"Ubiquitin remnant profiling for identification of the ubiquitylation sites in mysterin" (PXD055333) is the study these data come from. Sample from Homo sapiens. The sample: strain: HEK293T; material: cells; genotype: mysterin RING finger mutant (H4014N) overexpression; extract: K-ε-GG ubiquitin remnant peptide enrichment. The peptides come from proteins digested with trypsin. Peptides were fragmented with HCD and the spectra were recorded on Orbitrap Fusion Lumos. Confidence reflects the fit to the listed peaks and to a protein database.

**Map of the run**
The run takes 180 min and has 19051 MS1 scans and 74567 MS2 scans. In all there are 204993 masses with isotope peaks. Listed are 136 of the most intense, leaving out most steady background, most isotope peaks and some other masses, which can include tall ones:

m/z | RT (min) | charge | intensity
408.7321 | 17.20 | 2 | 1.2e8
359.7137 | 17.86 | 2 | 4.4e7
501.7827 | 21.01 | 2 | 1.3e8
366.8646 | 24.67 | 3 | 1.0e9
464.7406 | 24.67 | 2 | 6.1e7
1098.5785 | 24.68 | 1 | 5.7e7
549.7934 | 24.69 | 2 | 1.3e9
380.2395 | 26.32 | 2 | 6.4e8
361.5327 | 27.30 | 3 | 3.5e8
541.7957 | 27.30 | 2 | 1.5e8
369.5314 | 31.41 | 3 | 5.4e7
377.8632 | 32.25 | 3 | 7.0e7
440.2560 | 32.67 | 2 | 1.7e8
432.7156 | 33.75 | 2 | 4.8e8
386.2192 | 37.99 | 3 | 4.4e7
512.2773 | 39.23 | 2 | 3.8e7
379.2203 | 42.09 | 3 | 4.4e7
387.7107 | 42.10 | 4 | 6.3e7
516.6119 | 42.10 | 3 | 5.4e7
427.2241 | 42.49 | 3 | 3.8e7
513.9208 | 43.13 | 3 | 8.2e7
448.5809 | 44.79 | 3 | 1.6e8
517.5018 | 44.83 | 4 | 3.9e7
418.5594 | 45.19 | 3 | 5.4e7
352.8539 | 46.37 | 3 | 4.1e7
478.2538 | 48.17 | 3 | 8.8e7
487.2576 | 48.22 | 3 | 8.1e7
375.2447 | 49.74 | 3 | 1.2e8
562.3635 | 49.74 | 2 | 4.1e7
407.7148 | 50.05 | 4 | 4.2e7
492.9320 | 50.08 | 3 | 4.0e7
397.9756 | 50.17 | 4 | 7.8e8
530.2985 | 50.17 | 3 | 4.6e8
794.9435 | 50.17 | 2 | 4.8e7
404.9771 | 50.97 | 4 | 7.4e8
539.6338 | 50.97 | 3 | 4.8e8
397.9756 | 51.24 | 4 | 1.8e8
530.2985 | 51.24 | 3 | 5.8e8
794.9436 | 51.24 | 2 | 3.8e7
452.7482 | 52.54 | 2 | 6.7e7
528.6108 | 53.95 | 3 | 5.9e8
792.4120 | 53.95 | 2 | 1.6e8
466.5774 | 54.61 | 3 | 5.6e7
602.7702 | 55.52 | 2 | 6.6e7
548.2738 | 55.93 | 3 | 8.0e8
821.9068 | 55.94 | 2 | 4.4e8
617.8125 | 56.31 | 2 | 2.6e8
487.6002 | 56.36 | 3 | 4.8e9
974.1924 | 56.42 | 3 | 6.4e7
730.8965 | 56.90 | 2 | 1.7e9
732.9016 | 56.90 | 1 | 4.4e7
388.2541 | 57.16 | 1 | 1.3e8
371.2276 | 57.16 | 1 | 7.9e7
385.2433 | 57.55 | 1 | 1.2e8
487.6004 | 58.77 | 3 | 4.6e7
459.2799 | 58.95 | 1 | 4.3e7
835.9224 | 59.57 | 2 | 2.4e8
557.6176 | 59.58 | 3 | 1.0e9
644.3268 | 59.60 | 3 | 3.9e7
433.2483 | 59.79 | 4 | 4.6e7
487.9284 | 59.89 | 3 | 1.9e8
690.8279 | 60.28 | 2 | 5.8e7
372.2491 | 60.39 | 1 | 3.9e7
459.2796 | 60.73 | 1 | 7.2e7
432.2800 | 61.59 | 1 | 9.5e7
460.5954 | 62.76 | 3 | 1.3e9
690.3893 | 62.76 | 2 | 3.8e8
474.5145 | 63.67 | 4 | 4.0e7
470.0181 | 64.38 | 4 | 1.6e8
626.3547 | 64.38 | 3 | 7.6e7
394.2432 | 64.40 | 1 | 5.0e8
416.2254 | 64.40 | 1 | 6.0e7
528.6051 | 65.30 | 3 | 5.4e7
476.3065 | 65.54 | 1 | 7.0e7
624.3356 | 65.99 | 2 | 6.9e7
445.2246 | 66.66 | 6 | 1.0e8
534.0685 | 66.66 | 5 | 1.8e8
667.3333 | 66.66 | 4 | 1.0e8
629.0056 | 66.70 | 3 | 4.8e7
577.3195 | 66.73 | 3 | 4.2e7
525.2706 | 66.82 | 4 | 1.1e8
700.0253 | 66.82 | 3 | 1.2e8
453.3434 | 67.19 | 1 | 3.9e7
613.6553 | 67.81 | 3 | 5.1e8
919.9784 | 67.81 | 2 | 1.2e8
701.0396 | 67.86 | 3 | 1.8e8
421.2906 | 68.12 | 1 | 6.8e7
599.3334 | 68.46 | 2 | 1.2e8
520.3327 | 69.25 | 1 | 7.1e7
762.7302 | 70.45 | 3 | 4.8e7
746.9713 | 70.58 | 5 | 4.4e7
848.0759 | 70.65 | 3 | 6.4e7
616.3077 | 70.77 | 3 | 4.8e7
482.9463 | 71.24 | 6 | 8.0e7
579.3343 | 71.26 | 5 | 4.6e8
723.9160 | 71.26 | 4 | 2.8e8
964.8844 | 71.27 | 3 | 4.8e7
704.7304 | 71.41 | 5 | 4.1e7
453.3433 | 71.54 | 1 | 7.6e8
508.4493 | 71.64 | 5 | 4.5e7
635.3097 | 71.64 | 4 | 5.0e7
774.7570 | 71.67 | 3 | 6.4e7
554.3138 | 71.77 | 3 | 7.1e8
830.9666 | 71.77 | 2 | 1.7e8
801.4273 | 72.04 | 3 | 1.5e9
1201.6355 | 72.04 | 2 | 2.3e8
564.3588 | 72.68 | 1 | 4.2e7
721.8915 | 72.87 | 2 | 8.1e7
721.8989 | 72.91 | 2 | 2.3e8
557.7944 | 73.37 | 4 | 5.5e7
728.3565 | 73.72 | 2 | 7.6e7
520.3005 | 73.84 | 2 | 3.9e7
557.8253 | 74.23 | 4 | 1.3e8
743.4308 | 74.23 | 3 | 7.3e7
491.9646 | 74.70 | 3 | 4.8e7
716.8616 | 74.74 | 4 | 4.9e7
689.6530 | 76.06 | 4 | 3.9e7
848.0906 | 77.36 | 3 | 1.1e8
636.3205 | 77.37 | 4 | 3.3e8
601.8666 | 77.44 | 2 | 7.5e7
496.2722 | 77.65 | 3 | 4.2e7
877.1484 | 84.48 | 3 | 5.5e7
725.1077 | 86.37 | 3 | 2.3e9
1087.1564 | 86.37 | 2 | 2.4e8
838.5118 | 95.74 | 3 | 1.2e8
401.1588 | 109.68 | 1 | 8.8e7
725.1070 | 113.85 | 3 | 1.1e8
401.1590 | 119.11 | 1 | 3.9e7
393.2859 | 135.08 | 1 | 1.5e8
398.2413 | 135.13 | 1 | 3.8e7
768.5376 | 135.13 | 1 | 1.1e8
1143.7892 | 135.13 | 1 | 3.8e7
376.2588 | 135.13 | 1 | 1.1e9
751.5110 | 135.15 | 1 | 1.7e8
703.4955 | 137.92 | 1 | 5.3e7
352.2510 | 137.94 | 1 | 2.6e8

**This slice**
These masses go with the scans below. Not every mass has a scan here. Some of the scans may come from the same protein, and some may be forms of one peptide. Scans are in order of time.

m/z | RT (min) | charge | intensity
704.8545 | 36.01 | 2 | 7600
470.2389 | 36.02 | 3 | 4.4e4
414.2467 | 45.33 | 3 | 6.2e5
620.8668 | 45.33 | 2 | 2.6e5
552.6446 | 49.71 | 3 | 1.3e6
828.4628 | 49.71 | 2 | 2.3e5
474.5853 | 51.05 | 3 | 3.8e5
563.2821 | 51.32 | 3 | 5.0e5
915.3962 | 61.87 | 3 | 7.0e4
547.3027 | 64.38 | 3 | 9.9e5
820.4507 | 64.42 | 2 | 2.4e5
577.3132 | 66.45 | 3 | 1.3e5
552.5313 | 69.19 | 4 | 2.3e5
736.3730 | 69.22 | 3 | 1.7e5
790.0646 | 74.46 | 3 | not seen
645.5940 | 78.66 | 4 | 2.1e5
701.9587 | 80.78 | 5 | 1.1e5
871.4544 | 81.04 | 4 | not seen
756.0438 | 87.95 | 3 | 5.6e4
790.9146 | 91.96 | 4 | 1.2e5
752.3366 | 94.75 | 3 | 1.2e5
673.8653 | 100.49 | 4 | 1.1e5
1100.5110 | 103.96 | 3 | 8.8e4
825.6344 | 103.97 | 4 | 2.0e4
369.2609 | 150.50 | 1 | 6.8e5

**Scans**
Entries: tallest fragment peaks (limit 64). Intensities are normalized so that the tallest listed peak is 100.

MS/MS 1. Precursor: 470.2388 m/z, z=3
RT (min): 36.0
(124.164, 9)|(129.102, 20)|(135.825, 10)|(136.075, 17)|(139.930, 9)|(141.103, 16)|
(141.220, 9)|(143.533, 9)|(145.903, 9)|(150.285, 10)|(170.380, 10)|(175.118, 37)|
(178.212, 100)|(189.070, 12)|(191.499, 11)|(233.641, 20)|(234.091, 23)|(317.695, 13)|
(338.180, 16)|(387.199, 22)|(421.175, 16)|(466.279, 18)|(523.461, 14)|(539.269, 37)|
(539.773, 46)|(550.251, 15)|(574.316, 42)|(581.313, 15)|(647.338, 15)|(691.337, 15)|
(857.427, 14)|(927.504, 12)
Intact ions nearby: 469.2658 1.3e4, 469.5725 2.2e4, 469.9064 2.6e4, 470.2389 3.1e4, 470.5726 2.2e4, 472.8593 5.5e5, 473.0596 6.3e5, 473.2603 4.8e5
What each peak is: 175.118 -> y1 +R, 466.279 -> y3 +YK, 233.641 -> y3++, 581.313 -> y4 +D, 574.316 -> y8++, 234.091 -> a2, 136.075 -> imm. Y
Best candidate: C[+57.0215]TPK[+114.0429]NLDYKR
Probability: 90%
Runners-up: nothing close
From: Protein Mis18-alpha (MIS18A, Q9NYP9)

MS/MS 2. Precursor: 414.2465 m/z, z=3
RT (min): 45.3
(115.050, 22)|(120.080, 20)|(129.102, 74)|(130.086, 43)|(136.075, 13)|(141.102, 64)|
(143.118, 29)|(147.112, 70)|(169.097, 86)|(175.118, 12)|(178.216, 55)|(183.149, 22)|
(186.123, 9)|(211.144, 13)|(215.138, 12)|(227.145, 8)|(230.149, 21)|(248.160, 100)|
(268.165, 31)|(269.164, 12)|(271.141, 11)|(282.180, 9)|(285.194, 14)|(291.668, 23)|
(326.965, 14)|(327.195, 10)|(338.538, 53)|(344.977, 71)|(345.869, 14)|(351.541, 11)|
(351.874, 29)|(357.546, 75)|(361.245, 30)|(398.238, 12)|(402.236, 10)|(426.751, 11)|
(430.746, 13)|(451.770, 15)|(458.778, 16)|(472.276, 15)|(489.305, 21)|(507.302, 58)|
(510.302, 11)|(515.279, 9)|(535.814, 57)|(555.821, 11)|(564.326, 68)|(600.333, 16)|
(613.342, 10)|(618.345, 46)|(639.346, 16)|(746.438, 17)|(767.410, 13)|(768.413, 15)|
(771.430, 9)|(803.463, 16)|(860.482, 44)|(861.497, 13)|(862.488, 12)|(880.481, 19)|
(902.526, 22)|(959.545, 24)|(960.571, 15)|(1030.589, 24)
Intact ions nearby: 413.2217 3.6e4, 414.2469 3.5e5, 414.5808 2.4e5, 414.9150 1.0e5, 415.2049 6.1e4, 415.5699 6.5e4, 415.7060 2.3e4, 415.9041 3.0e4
What each peak is: 147.112 -> y1 +K, 248.160 -> y2 +T, 361.245 -> y3 +I, 489.305 -> y4 +Q, 618.345 -> y5 +E, 860.482 -> y6 +K[+114.0429], 430.746 -> y6++, 959.545 -> y7 +V, 1030.589 -> y8 +A, 564.326 -> y9++ +P, 211.144 -> b2 +IP, 282.180 -> b3 +A, 880.481 -> b7, 129.102 -> y1-H2O, 130.086 -> y1-NH3, 230.149 -> y2-H2O, 472.276 -> y4-NH3, 600.333 -> y5-H2O, 862.488 -> b7-H2O, 183.149 -> a2, 268.165 -> internal-PAV, 510.302 -> internal-PAVK[+114.0429], 639.346 -> internal-PAVK[+114.0429]E
Best candidate: IPAVK[+114.0429]EQITK
Probability: 99%
Runners-up: nothing close
From: Heat shock 70 kDa protein 4L (HSPA4L, O95757)

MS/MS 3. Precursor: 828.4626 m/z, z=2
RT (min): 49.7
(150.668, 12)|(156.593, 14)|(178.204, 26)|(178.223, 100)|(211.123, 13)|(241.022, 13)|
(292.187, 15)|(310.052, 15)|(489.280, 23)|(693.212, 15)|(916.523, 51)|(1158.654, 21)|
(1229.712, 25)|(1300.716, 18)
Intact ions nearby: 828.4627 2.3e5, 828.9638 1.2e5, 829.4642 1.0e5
What each peak is: 489.280 -> y4, 916.523 -> y8, 1158.654 -> y9 +K[+114.0429], 1229.712 -> y10 +A, 1300.716 -> y11 +A
Best candidate: AIGNAAK[+114.0429]SQIVTNVR
Probability: 90%
Runners-up: nothing close
From: Heat shock 70 kDa protein 4L (HSPA4L, O95757)

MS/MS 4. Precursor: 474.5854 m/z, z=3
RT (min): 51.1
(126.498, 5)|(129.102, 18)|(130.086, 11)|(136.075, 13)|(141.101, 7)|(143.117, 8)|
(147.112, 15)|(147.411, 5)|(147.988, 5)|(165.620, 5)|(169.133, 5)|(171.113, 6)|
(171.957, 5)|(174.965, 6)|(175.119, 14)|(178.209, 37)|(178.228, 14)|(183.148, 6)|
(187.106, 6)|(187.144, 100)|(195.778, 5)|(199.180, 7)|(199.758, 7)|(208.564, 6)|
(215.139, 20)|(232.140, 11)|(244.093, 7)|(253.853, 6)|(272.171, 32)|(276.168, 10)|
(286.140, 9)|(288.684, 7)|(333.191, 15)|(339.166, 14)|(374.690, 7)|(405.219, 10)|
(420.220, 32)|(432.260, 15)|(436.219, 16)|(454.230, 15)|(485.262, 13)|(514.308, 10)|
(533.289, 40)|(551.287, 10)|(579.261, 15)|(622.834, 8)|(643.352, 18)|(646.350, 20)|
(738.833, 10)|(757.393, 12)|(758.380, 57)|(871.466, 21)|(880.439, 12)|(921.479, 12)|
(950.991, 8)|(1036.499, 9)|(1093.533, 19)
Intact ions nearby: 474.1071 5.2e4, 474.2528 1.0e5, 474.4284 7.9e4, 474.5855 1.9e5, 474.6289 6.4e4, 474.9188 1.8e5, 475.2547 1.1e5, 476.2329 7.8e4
What each peak is: 175.119 -> y1 +R, 272.171 -> y2 +P, 514.308 -> y3 +K[+114.0429], 643.352 -> y4 +E, 758.380 -> y5 +D, 871.466 -> y6 +L, 533.289 -> y8++ +PP, 244.093 -> b2 +QD, 454.230 -> b4 +LP, 551.287 -> b5 +P, 339.166 -> b3-H2O, 436.219 -> b4-H2O, 646.350 -> b6-H2O
Best candidate: QDLPPLDEK[+114.0429]PR
Probability: 99%
Runners-up: nothing close
From: Heat shock 70 kDa protein 4L (HSPA4L, O95757)

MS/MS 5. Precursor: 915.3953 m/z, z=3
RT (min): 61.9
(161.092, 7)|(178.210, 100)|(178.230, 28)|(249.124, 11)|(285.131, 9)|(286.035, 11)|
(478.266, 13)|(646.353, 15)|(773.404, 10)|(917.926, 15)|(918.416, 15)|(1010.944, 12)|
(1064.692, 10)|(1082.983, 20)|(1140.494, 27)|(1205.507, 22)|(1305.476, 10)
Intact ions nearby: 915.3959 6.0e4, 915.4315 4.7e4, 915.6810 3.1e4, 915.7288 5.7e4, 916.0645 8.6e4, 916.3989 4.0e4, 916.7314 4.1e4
What each peak is: 478.266 -> y4, 646.353 -> y6 +PA, 917.926 -> y14++, 1010.944 -> y16++ +GE, 1082.983 -> y18++ +GS, 1140.494 -> y19++ +D, 161.092 -> a2
Best candidate: TSFEDGSGEC[+57.0215]EVFC[+57.0215]K[+114.0429]NHPAPFSK
Probability: 90%
Runners-up: nothing close
From: Heat shock 70 kDa protein 4L (HSPA4L, O95757)

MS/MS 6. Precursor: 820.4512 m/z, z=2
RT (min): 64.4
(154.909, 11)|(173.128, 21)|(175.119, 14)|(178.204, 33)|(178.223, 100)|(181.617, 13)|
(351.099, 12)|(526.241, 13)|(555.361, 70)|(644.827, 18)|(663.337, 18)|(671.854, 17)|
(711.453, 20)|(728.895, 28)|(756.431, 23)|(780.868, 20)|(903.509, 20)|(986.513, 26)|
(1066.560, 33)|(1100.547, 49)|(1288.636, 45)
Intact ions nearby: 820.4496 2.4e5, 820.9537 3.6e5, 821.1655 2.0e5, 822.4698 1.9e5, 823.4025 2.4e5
What each peak is: 175.119 -> y1 +R, 555.361 -> y5, 711.453 -> y7 +GV, 986.513 -> y9 +C[+57.0215]D, 1100.547 -> y10 +N, 671.854 -> y11++ +K[+114.0429], 663.337 -> y11-NH3++
Best candidate: IAIK[+114.0429]NC[+57.0215]DGVPALVR
Probability: 90%
Runners-up: nothing close
From: Catenin delta-1 (CTNND1, O60716)

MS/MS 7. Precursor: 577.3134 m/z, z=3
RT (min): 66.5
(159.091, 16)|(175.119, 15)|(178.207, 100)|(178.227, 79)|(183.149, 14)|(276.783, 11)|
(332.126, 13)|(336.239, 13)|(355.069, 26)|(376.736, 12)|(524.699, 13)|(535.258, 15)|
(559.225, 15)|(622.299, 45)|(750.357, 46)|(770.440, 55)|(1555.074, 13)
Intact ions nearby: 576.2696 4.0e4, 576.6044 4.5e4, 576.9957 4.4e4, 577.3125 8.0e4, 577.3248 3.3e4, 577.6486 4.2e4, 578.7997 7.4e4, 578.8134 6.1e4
What each peak is: 175.119 -> y1 +R, 622.299 -> y5, 750.357 -> y6 +Q, 770.440 -> b6
Best candidate: VK[+114.0429]SIDLPIQSSLC[+57.0215]R
Probability: 90%
Runners-up: nothing close
From: Heat shock 70 kDa protein 4L (HSPA4L, O95757)

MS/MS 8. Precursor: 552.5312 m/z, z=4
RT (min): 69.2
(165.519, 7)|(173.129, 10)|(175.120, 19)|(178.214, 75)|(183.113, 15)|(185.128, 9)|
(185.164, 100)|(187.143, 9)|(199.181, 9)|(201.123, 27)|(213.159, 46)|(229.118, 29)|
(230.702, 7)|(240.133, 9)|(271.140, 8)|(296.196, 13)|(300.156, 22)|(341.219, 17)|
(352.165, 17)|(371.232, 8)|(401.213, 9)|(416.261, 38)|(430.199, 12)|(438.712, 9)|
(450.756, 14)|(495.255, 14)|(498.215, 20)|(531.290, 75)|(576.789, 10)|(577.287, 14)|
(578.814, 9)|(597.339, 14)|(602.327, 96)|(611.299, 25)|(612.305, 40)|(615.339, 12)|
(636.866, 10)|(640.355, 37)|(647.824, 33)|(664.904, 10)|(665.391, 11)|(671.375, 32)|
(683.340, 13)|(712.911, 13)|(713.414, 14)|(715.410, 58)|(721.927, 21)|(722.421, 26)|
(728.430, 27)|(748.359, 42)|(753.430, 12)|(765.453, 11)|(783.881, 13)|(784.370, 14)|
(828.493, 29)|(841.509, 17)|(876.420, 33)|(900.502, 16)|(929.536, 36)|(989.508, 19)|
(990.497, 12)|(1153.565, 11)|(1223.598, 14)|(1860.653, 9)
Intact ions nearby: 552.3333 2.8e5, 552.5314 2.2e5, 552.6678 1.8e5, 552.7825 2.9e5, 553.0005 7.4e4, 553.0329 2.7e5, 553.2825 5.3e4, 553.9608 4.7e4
What each peak is: 175.120 -> y1 +R, 498.215 -> y3 +C[+57.0215]Y, 611.299 -> y4 +L, 748.359 -> y5 +H, 876.420 -> y6 +Q, 438.712 -> y6++, 989.508 -> y7 +L, 495.255 -> y7++, 576.789 -> y8++ +Y, 1223.598 -> y9 +A, 612.305 -> y9++, 647.824 -> y10++ +A, 683.340 -> y11++ +A, 783.881 -> y13++ +SN, 229.118 -> b2 +LD, 300.156 -> b3 +A, 430.199 -> y6-NH3++, 201.123 -> a2, 577.287 -> y8++ iso1
Best candidate: LDAVK[+114.0429]SNAAAYLQHLC[+57.0215]YR
Probability: 99%
Runners-up: nothing close
From: Catenin delta-1 (CTNND1, O60716)

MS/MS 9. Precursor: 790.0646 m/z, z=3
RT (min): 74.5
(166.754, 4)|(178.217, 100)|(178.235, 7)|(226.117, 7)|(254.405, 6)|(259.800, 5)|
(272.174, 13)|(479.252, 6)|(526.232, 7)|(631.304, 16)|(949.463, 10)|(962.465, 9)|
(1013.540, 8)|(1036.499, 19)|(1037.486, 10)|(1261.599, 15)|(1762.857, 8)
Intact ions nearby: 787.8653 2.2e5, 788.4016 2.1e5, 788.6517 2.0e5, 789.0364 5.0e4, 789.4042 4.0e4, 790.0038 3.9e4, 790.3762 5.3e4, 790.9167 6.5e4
What each peak is: 949.463 -> y8, 1036.499 -> y9 +S, 1261.599 -> y11 +PQ, 631.304 -> y11++
Best candidate: IGSFTIQNVFPQSDGDSSK[+114.0429]VK
Probability: 55%
Runners-up: IGSFTIQNVFPQSDGDSSKVK[+114.0429] - 5%
Too few site-determining ions to place the modification firmly.
From: Heat shock 70 kDa protein 4L (HSPA4L, O95757), if the peptide is right

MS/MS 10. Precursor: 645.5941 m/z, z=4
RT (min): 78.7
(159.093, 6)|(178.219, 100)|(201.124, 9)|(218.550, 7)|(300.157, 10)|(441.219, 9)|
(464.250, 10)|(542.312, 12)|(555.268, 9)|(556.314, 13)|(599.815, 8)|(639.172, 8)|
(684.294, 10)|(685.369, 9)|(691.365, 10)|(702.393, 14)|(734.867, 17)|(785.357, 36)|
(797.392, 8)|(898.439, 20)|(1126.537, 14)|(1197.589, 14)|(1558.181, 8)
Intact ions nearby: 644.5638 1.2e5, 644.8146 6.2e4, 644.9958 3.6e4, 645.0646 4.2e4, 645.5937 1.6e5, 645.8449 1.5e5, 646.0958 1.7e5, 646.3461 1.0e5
What each peak is: 441.219 -> y3 +HER, 684.294 -> y5 +NE, 785.357 -> y6 +T, 898.439 -> y7 +L, 1126.537 -> y9 +DL, 1197.589 -> y10 +A, 691.365 -> y12++ +AI, 734.867 -> y13++ +S, 556.314 -> b5, 685.369 -> b6 +E, 464.250 -> b7++ +K[+114.0429], 555.268 -> y9-NH3++, 201.124 -> internal-LS
Best candidate: SALRQEK[+114.0429]ALSAIADLLTNEHER
Probability: 99%
Runners-up: nothing close
From: Catenin delta-1 (CTNND1, O60716)

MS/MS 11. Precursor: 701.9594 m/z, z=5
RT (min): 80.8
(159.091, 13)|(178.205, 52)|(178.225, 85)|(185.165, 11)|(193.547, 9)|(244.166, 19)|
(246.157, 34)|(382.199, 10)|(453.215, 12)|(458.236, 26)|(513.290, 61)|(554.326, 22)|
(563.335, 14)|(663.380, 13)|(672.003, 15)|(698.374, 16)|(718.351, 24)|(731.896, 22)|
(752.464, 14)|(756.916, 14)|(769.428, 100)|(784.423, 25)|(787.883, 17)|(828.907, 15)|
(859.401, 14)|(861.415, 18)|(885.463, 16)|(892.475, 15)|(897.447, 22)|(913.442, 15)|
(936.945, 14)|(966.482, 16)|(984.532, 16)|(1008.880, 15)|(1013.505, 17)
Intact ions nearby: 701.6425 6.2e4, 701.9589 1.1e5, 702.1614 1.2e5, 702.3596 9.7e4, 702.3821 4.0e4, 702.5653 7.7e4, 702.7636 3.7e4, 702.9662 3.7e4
What each peak is: 246.157 -> y2 +AR, 458.236 -> y4 +PD, 718.351 -> y6 +PY, 787.883 -> y13++, 861.415 -> y14++ +F, 892.475 -> b14++, 185.165 -> a2
Best candidate: VITFHK[+114.0429]KEPFELEAFYTNLHEVPYPDAR isolated at M+1
Probability: 35%
Runners-up: VITFHKK[+114.0429]EPFELEAFYTNLHEVPYPDAR isolated at M+1 - 25%
Too few site-determining ions to place the modification firmly.
From: Heat shock 70 kDa protein 4L (HSPA4L, O95757), if the peptide is right

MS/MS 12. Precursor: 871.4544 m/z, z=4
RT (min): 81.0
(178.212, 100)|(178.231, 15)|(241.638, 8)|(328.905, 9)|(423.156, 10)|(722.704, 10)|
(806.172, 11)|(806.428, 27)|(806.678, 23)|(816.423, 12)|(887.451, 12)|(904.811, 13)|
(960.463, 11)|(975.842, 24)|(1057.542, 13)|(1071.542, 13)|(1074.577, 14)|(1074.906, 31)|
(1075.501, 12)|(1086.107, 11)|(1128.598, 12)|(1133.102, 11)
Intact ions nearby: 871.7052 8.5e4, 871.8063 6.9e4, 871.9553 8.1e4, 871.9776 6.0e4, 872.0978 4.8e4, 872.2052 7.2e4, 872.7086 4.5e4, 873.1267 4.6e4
What each peak is: 816.423 -> y8, 887.451 -> y9 +A, 1128.598 -> y12 +AVA, 1071.542 -> y20++, 806.172 -> y29++++, 1074.577 -> b29+++, 806.428 -> y29++++ iso1, 806.678 -> y29++++ iso2, 1074.906 -> b29+++ iso1
Best candidate: FNPSLNVVDK[+114.0429]IHQNTPLHWAVAAGNVNAVDK
Probability: 60%
Runners-up: nothing close
From: Palmitoyltransferase ZDHHC13 (ZDHHC13, Q8IUH4), if the peptide is right

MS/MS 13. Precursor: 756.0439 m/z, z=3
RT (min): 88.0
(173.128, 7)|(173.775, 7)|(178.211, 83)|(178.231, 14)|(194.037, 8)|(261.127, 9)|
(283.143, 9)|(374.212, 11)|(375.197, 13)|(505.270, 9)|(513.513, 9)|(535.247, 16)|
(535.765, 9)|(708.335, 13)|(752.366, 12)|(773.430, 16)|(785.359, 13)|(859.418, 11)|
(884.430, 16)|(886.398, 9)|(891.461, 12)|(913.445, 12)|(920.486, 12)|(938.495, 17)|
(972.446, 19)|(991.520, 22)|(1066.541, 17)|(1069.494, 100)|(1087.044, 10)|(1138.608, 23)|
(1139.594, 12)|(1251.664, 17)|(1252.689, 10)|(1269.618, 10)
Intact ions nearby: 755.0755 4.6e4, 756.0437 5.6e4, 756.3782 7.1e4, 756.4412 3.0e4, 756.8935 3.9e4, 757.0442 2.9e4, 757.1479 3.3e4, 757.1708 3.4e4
What each peak is: 375.197 -> y3 +AER, 972.446 -> y8, 1069.494 -> y9 +P, 535.247 -> y9++, 1269.618 -> y11 +SI, 785.359 -> b6, 884.430 -> b7 +V, 1066.541 -> b9-H2O
Best candidate: K[+114.0429]PVADC[+57.0215]VISIPSFFTDAER
Probability: 90%
Runners-up: nothing close
From: Heat shock 70 kDa protein 4L (HSPA4L, O95757)

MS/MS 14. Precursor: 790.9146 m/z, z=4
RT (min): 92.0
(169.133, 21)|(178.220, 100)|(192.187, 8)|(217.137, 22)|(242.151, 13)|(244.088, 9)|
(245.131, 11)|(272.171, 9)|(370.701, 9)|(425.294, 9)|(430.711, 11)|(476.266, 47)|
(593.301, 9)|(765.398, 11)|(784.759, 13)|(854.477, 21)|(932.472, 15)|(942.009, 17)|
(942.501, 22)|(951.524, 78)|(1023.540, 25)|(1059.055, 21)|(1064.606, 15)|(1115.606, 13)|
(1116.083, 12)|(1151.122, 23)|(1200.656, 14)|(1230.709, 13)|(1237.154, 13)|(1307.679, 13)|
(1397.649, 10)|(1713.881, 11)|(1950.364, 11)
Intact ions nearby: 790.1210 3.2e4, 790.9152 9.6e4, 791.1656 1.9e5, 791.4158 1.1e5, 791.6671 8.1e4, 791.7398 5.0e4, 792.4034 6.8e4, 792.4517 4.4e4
What each peak is: 272.171 -> y2 +PR, 854.477 -> y7, 951.524 -> y8 +P, 476.266 -> y8++, 1064.606 -> y9 +L, 1307.679 -> y11 +QD, 942.009 -> y15++, 1023.540 -> y16++ +Y, 1059.055 -> y17++ +A, 1115.606 -> y18++ +L, 1151.122 -> y19++ +A, 1200.656 -> y20++ +V, 245.131 -> b2 +LM, 370.701 -> y6-NH3++, 217.137 -> a2, 242.151 -> internal-AVA
Best candidate: LMNETTAVALAYGIYK[+114.0429]QDLPPLDEKPR
Probability: 90%
Runners-up: nothing close
From: Heat shock 70 kDa protein 4L (HSPA4L, O95757)

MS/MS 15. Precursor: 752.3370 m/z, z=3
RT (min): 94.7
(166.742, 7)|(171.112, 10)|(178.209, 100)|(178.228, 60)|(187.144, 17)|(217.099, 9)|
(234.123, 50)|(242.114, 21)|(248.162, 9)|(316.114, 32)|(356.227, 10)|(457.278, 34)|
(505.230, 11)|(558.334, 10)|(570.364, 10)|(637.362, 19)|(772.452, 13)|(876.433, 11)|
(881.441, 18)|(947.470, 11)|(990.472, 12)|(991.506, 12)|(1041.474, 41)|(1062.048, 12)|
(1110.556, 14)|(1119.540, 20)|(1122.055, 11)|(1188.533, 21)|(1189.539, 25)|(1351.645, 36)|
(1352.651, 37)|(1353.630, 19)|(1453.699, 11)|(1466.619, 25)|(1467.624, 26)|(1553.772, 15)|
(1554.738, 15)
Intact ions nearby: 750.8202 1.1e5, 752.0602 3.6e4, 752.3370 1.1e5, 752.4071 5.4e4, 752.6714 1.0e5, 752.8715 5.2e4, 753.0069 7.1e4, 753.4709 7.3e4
What each peak is: 248.162 -> y2 +TK, 637.362 -> y4 +FK[+114.0429], 881.441 -> y6 +DE, 1041.474 -> y7 +C[+57.0215], 1188.533 -> y8 +F, 1466.619 -> y10 +DY, 234.123 -> a2, 316.114 -> internal-DEA, 1189.539 -> y8 iso1, 1467.624 -> y10 iso1
Best candidate: NFDEALVDYFC[+57.0215]DEFK[+114.0429]TK
Probability: 85%
Runners-up: nothing close
From: Heat shock 70 kDa protein 4L (HSPA4L, O95757)

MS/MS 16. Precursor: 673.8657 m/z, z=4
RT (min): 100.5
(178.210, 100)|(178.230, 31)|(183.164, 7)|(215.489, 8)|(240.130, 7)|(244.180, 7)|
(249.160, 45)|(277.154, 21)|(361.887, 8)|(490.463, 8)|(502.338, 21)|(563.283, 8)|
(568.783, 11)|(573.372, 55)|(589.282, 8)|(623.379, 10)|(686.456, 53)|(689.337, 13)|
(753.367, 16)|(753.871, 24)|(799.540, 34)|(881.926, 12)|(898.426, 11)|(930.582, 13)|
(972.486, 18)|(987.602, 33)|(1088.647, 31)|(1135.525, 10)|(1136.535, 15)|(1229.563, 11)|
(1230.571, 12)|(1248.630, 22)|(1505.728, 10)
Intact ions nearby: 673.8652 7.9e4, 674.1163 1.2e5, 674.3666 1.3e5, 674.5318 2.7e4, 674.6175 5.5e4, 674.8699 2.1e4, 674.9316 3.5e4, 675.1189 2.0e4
What each peak is: 502.338 -> y3 +K[+114.0429]LK, 573.372 -> y4 +A, 686.456 -> y5 +L, 799.540 -> y6 +L, 930.582 -> y7 +M, 987.602 -> y8 +G, 1088.647 -> y9 +T, 277.154 -> b2 +YL, 1248.630 -> b10, 689.337 -> b11++ +E, 1505.728 -> b12 +Q, 753.367 -> b12++, 249.160 -> a2, 753.871 -> b12++ iso1
Best candidate: YLEEERPFAIEQVTGMLLAK[+114.0429]LK
Probability: 98%
Runners-up: nothing close
From: Heat shock 70 kDa protein 4L (HSPA4L, O95757)

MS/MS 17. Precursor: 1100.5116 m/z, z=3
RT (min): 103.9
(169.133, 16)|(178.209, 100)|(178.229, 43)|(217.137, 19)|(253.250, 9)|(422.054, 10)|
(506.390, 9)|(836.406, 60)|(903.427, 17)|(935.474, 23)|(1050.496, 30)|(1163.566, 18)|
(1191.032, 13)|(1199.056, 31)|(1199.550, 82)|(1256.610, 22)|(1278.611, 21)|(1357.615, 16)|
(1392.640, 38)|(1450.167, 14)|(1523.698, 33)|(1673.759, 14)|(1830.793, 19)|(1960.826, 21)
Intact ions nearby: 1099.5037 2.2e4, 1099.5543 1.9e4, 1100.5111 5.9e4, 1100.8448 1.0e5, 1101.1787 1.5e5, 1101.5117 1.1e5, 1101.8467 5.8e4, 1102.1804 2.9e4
What each peak is: 836.406 -> y6, 935.474 -> y7 +V, 1050.496 -> y8 +D, 1278.611 -> y10 +DL, 1523.698 -> y12 +MN, 1830.793 -> y14 +C[+57.0215]F, 1199.056 -> y19++, 903.427 -> b9, 217.137 -> a2, 1199.550 -> y19++ iso1
Best candidate: LMSANASDLPLNIEC[+57.0215]FMNDLDVSSK[+114.0429]MNR
Probability: 90%
Runners-up: nothing close
From: Heat shock 70 kDa protein 4L (HSPA4L, O95757)

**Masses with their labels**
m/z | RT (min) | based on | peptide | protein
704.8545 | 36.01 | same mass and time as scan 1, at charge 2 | C[+57.0215]TPK[+114.0429]NLDYKR | MIS18A
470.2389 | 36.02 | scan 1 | C[+57.0215]TPK[+114.0429]NLDYKR | MIS18A
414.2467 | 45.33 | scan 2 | IPAVK[+114.0429]EQITK | HSPA4L
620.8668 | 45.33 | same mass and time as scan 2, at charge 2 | IPAVK[+114.0429]EQITK | HSPA4L
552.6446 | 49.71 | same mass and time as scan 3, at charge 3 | AIGNAAK[+114.0429]SQIVTNVR | HSPA4L
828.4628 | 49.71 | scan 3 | AIGNAAK[+114.0429]SQIVTNVR | HSPA4L
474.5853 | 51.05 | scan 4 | QDLPPLDEK[+114.0429]PR | HSPA4L
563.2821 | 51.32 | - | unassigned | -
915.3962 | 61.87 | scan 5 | TSFEDGSGEC[+57.0215]EVFC[+57.0215]K[+114.0429]NHPAPFSK | HSPA4L
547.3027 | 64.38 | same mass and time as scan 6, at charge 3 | IAIK[+114.0429]NC[+57.0215]DGVPALVR | CTNND1
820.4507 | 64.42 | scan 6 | IAIK[+114.0429]NC[+57.0215]DGVPALVR | CTNND1
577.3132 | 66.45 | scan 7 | VK[+114.0429]SIDLPIQSSLC[+57.0215]R | HSPA4L
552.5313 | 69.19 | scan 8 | LDAVK[+114.0429]SNAAAYLQHLC[+57.0215]YR | CTNND1
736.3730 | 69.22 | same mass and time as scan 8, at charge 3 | LDAVK[+114.0429]SNAAAYLQHLC[+57.0215]YR | CTNND1
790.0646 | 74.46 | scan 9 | IGSFTIQNVFPQSDGDSSK[+114.0429]VK (uncertain) | HSPA4L, if the peptide is right
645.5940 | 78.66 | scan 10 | SALRQEK[+114.0429]ALSAIADLLTNEHER | CTNND1
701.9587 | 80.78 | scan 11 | VITFHK[+114.0429]KEPFELEAFYTNLHEVPYPDAR isolated at M+1 (only a guess) | HSPA4L, if the peptide is right
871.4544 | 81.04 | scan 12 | FNPSLNVVDK[+114.0429]IHQNTPLHWAVAAGNVNAVDK (uncertain) | ZDHHC13, if the peptide is right
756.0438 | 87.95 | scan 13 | K[+114.0429]PVADC[+57.0215]VISIPSFFTDAER | HSPA4L
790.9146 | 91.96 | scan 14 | LMNETTAVALAYGIYK[+114.0429]QDLPPLDEKPR | HSPA4L
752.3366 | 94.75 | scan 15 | NFDEALVDYFC[+57.0215]DEFK[+114.0429]TK | HSPA4L
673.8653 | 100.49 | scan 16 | YLEEERPFAIEQVTGMLLAK[+114.0429]LK | HSPA4L
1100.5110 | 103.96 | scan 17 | LMSANASDLPLNIEC[+57.0215]FMNDLDVSSK[+114.0429]MNR | HSPA4L
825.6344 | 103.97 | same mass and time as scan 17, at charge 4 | LMSANASDLPLNIEC[+57.0215]FMNDLDVSSK[+114.0429]MNR | HSPA4L
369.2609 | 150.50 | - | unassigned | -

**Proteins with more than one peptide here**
- Scans 2, 3, 4, 5, 7, 13, 14, 15, 16 and 17: 10 peptides of Heat shock 70 kDa protein 4L (HSPA4L, O95757). These scans cover residues 47-61, 105-126, 135-153, 170-196, 235-251, 276-303, 347-356, 408-430 and 577-590 of its 839 residues. Scans 9 and 11 may belong here too.
- Scans 6, 8 and 10: 3 peptides of Catenin delta-1 (CTNND1, O60716). These scans cover residues 379-396, 445-458 and 704-725 of its 968 residues.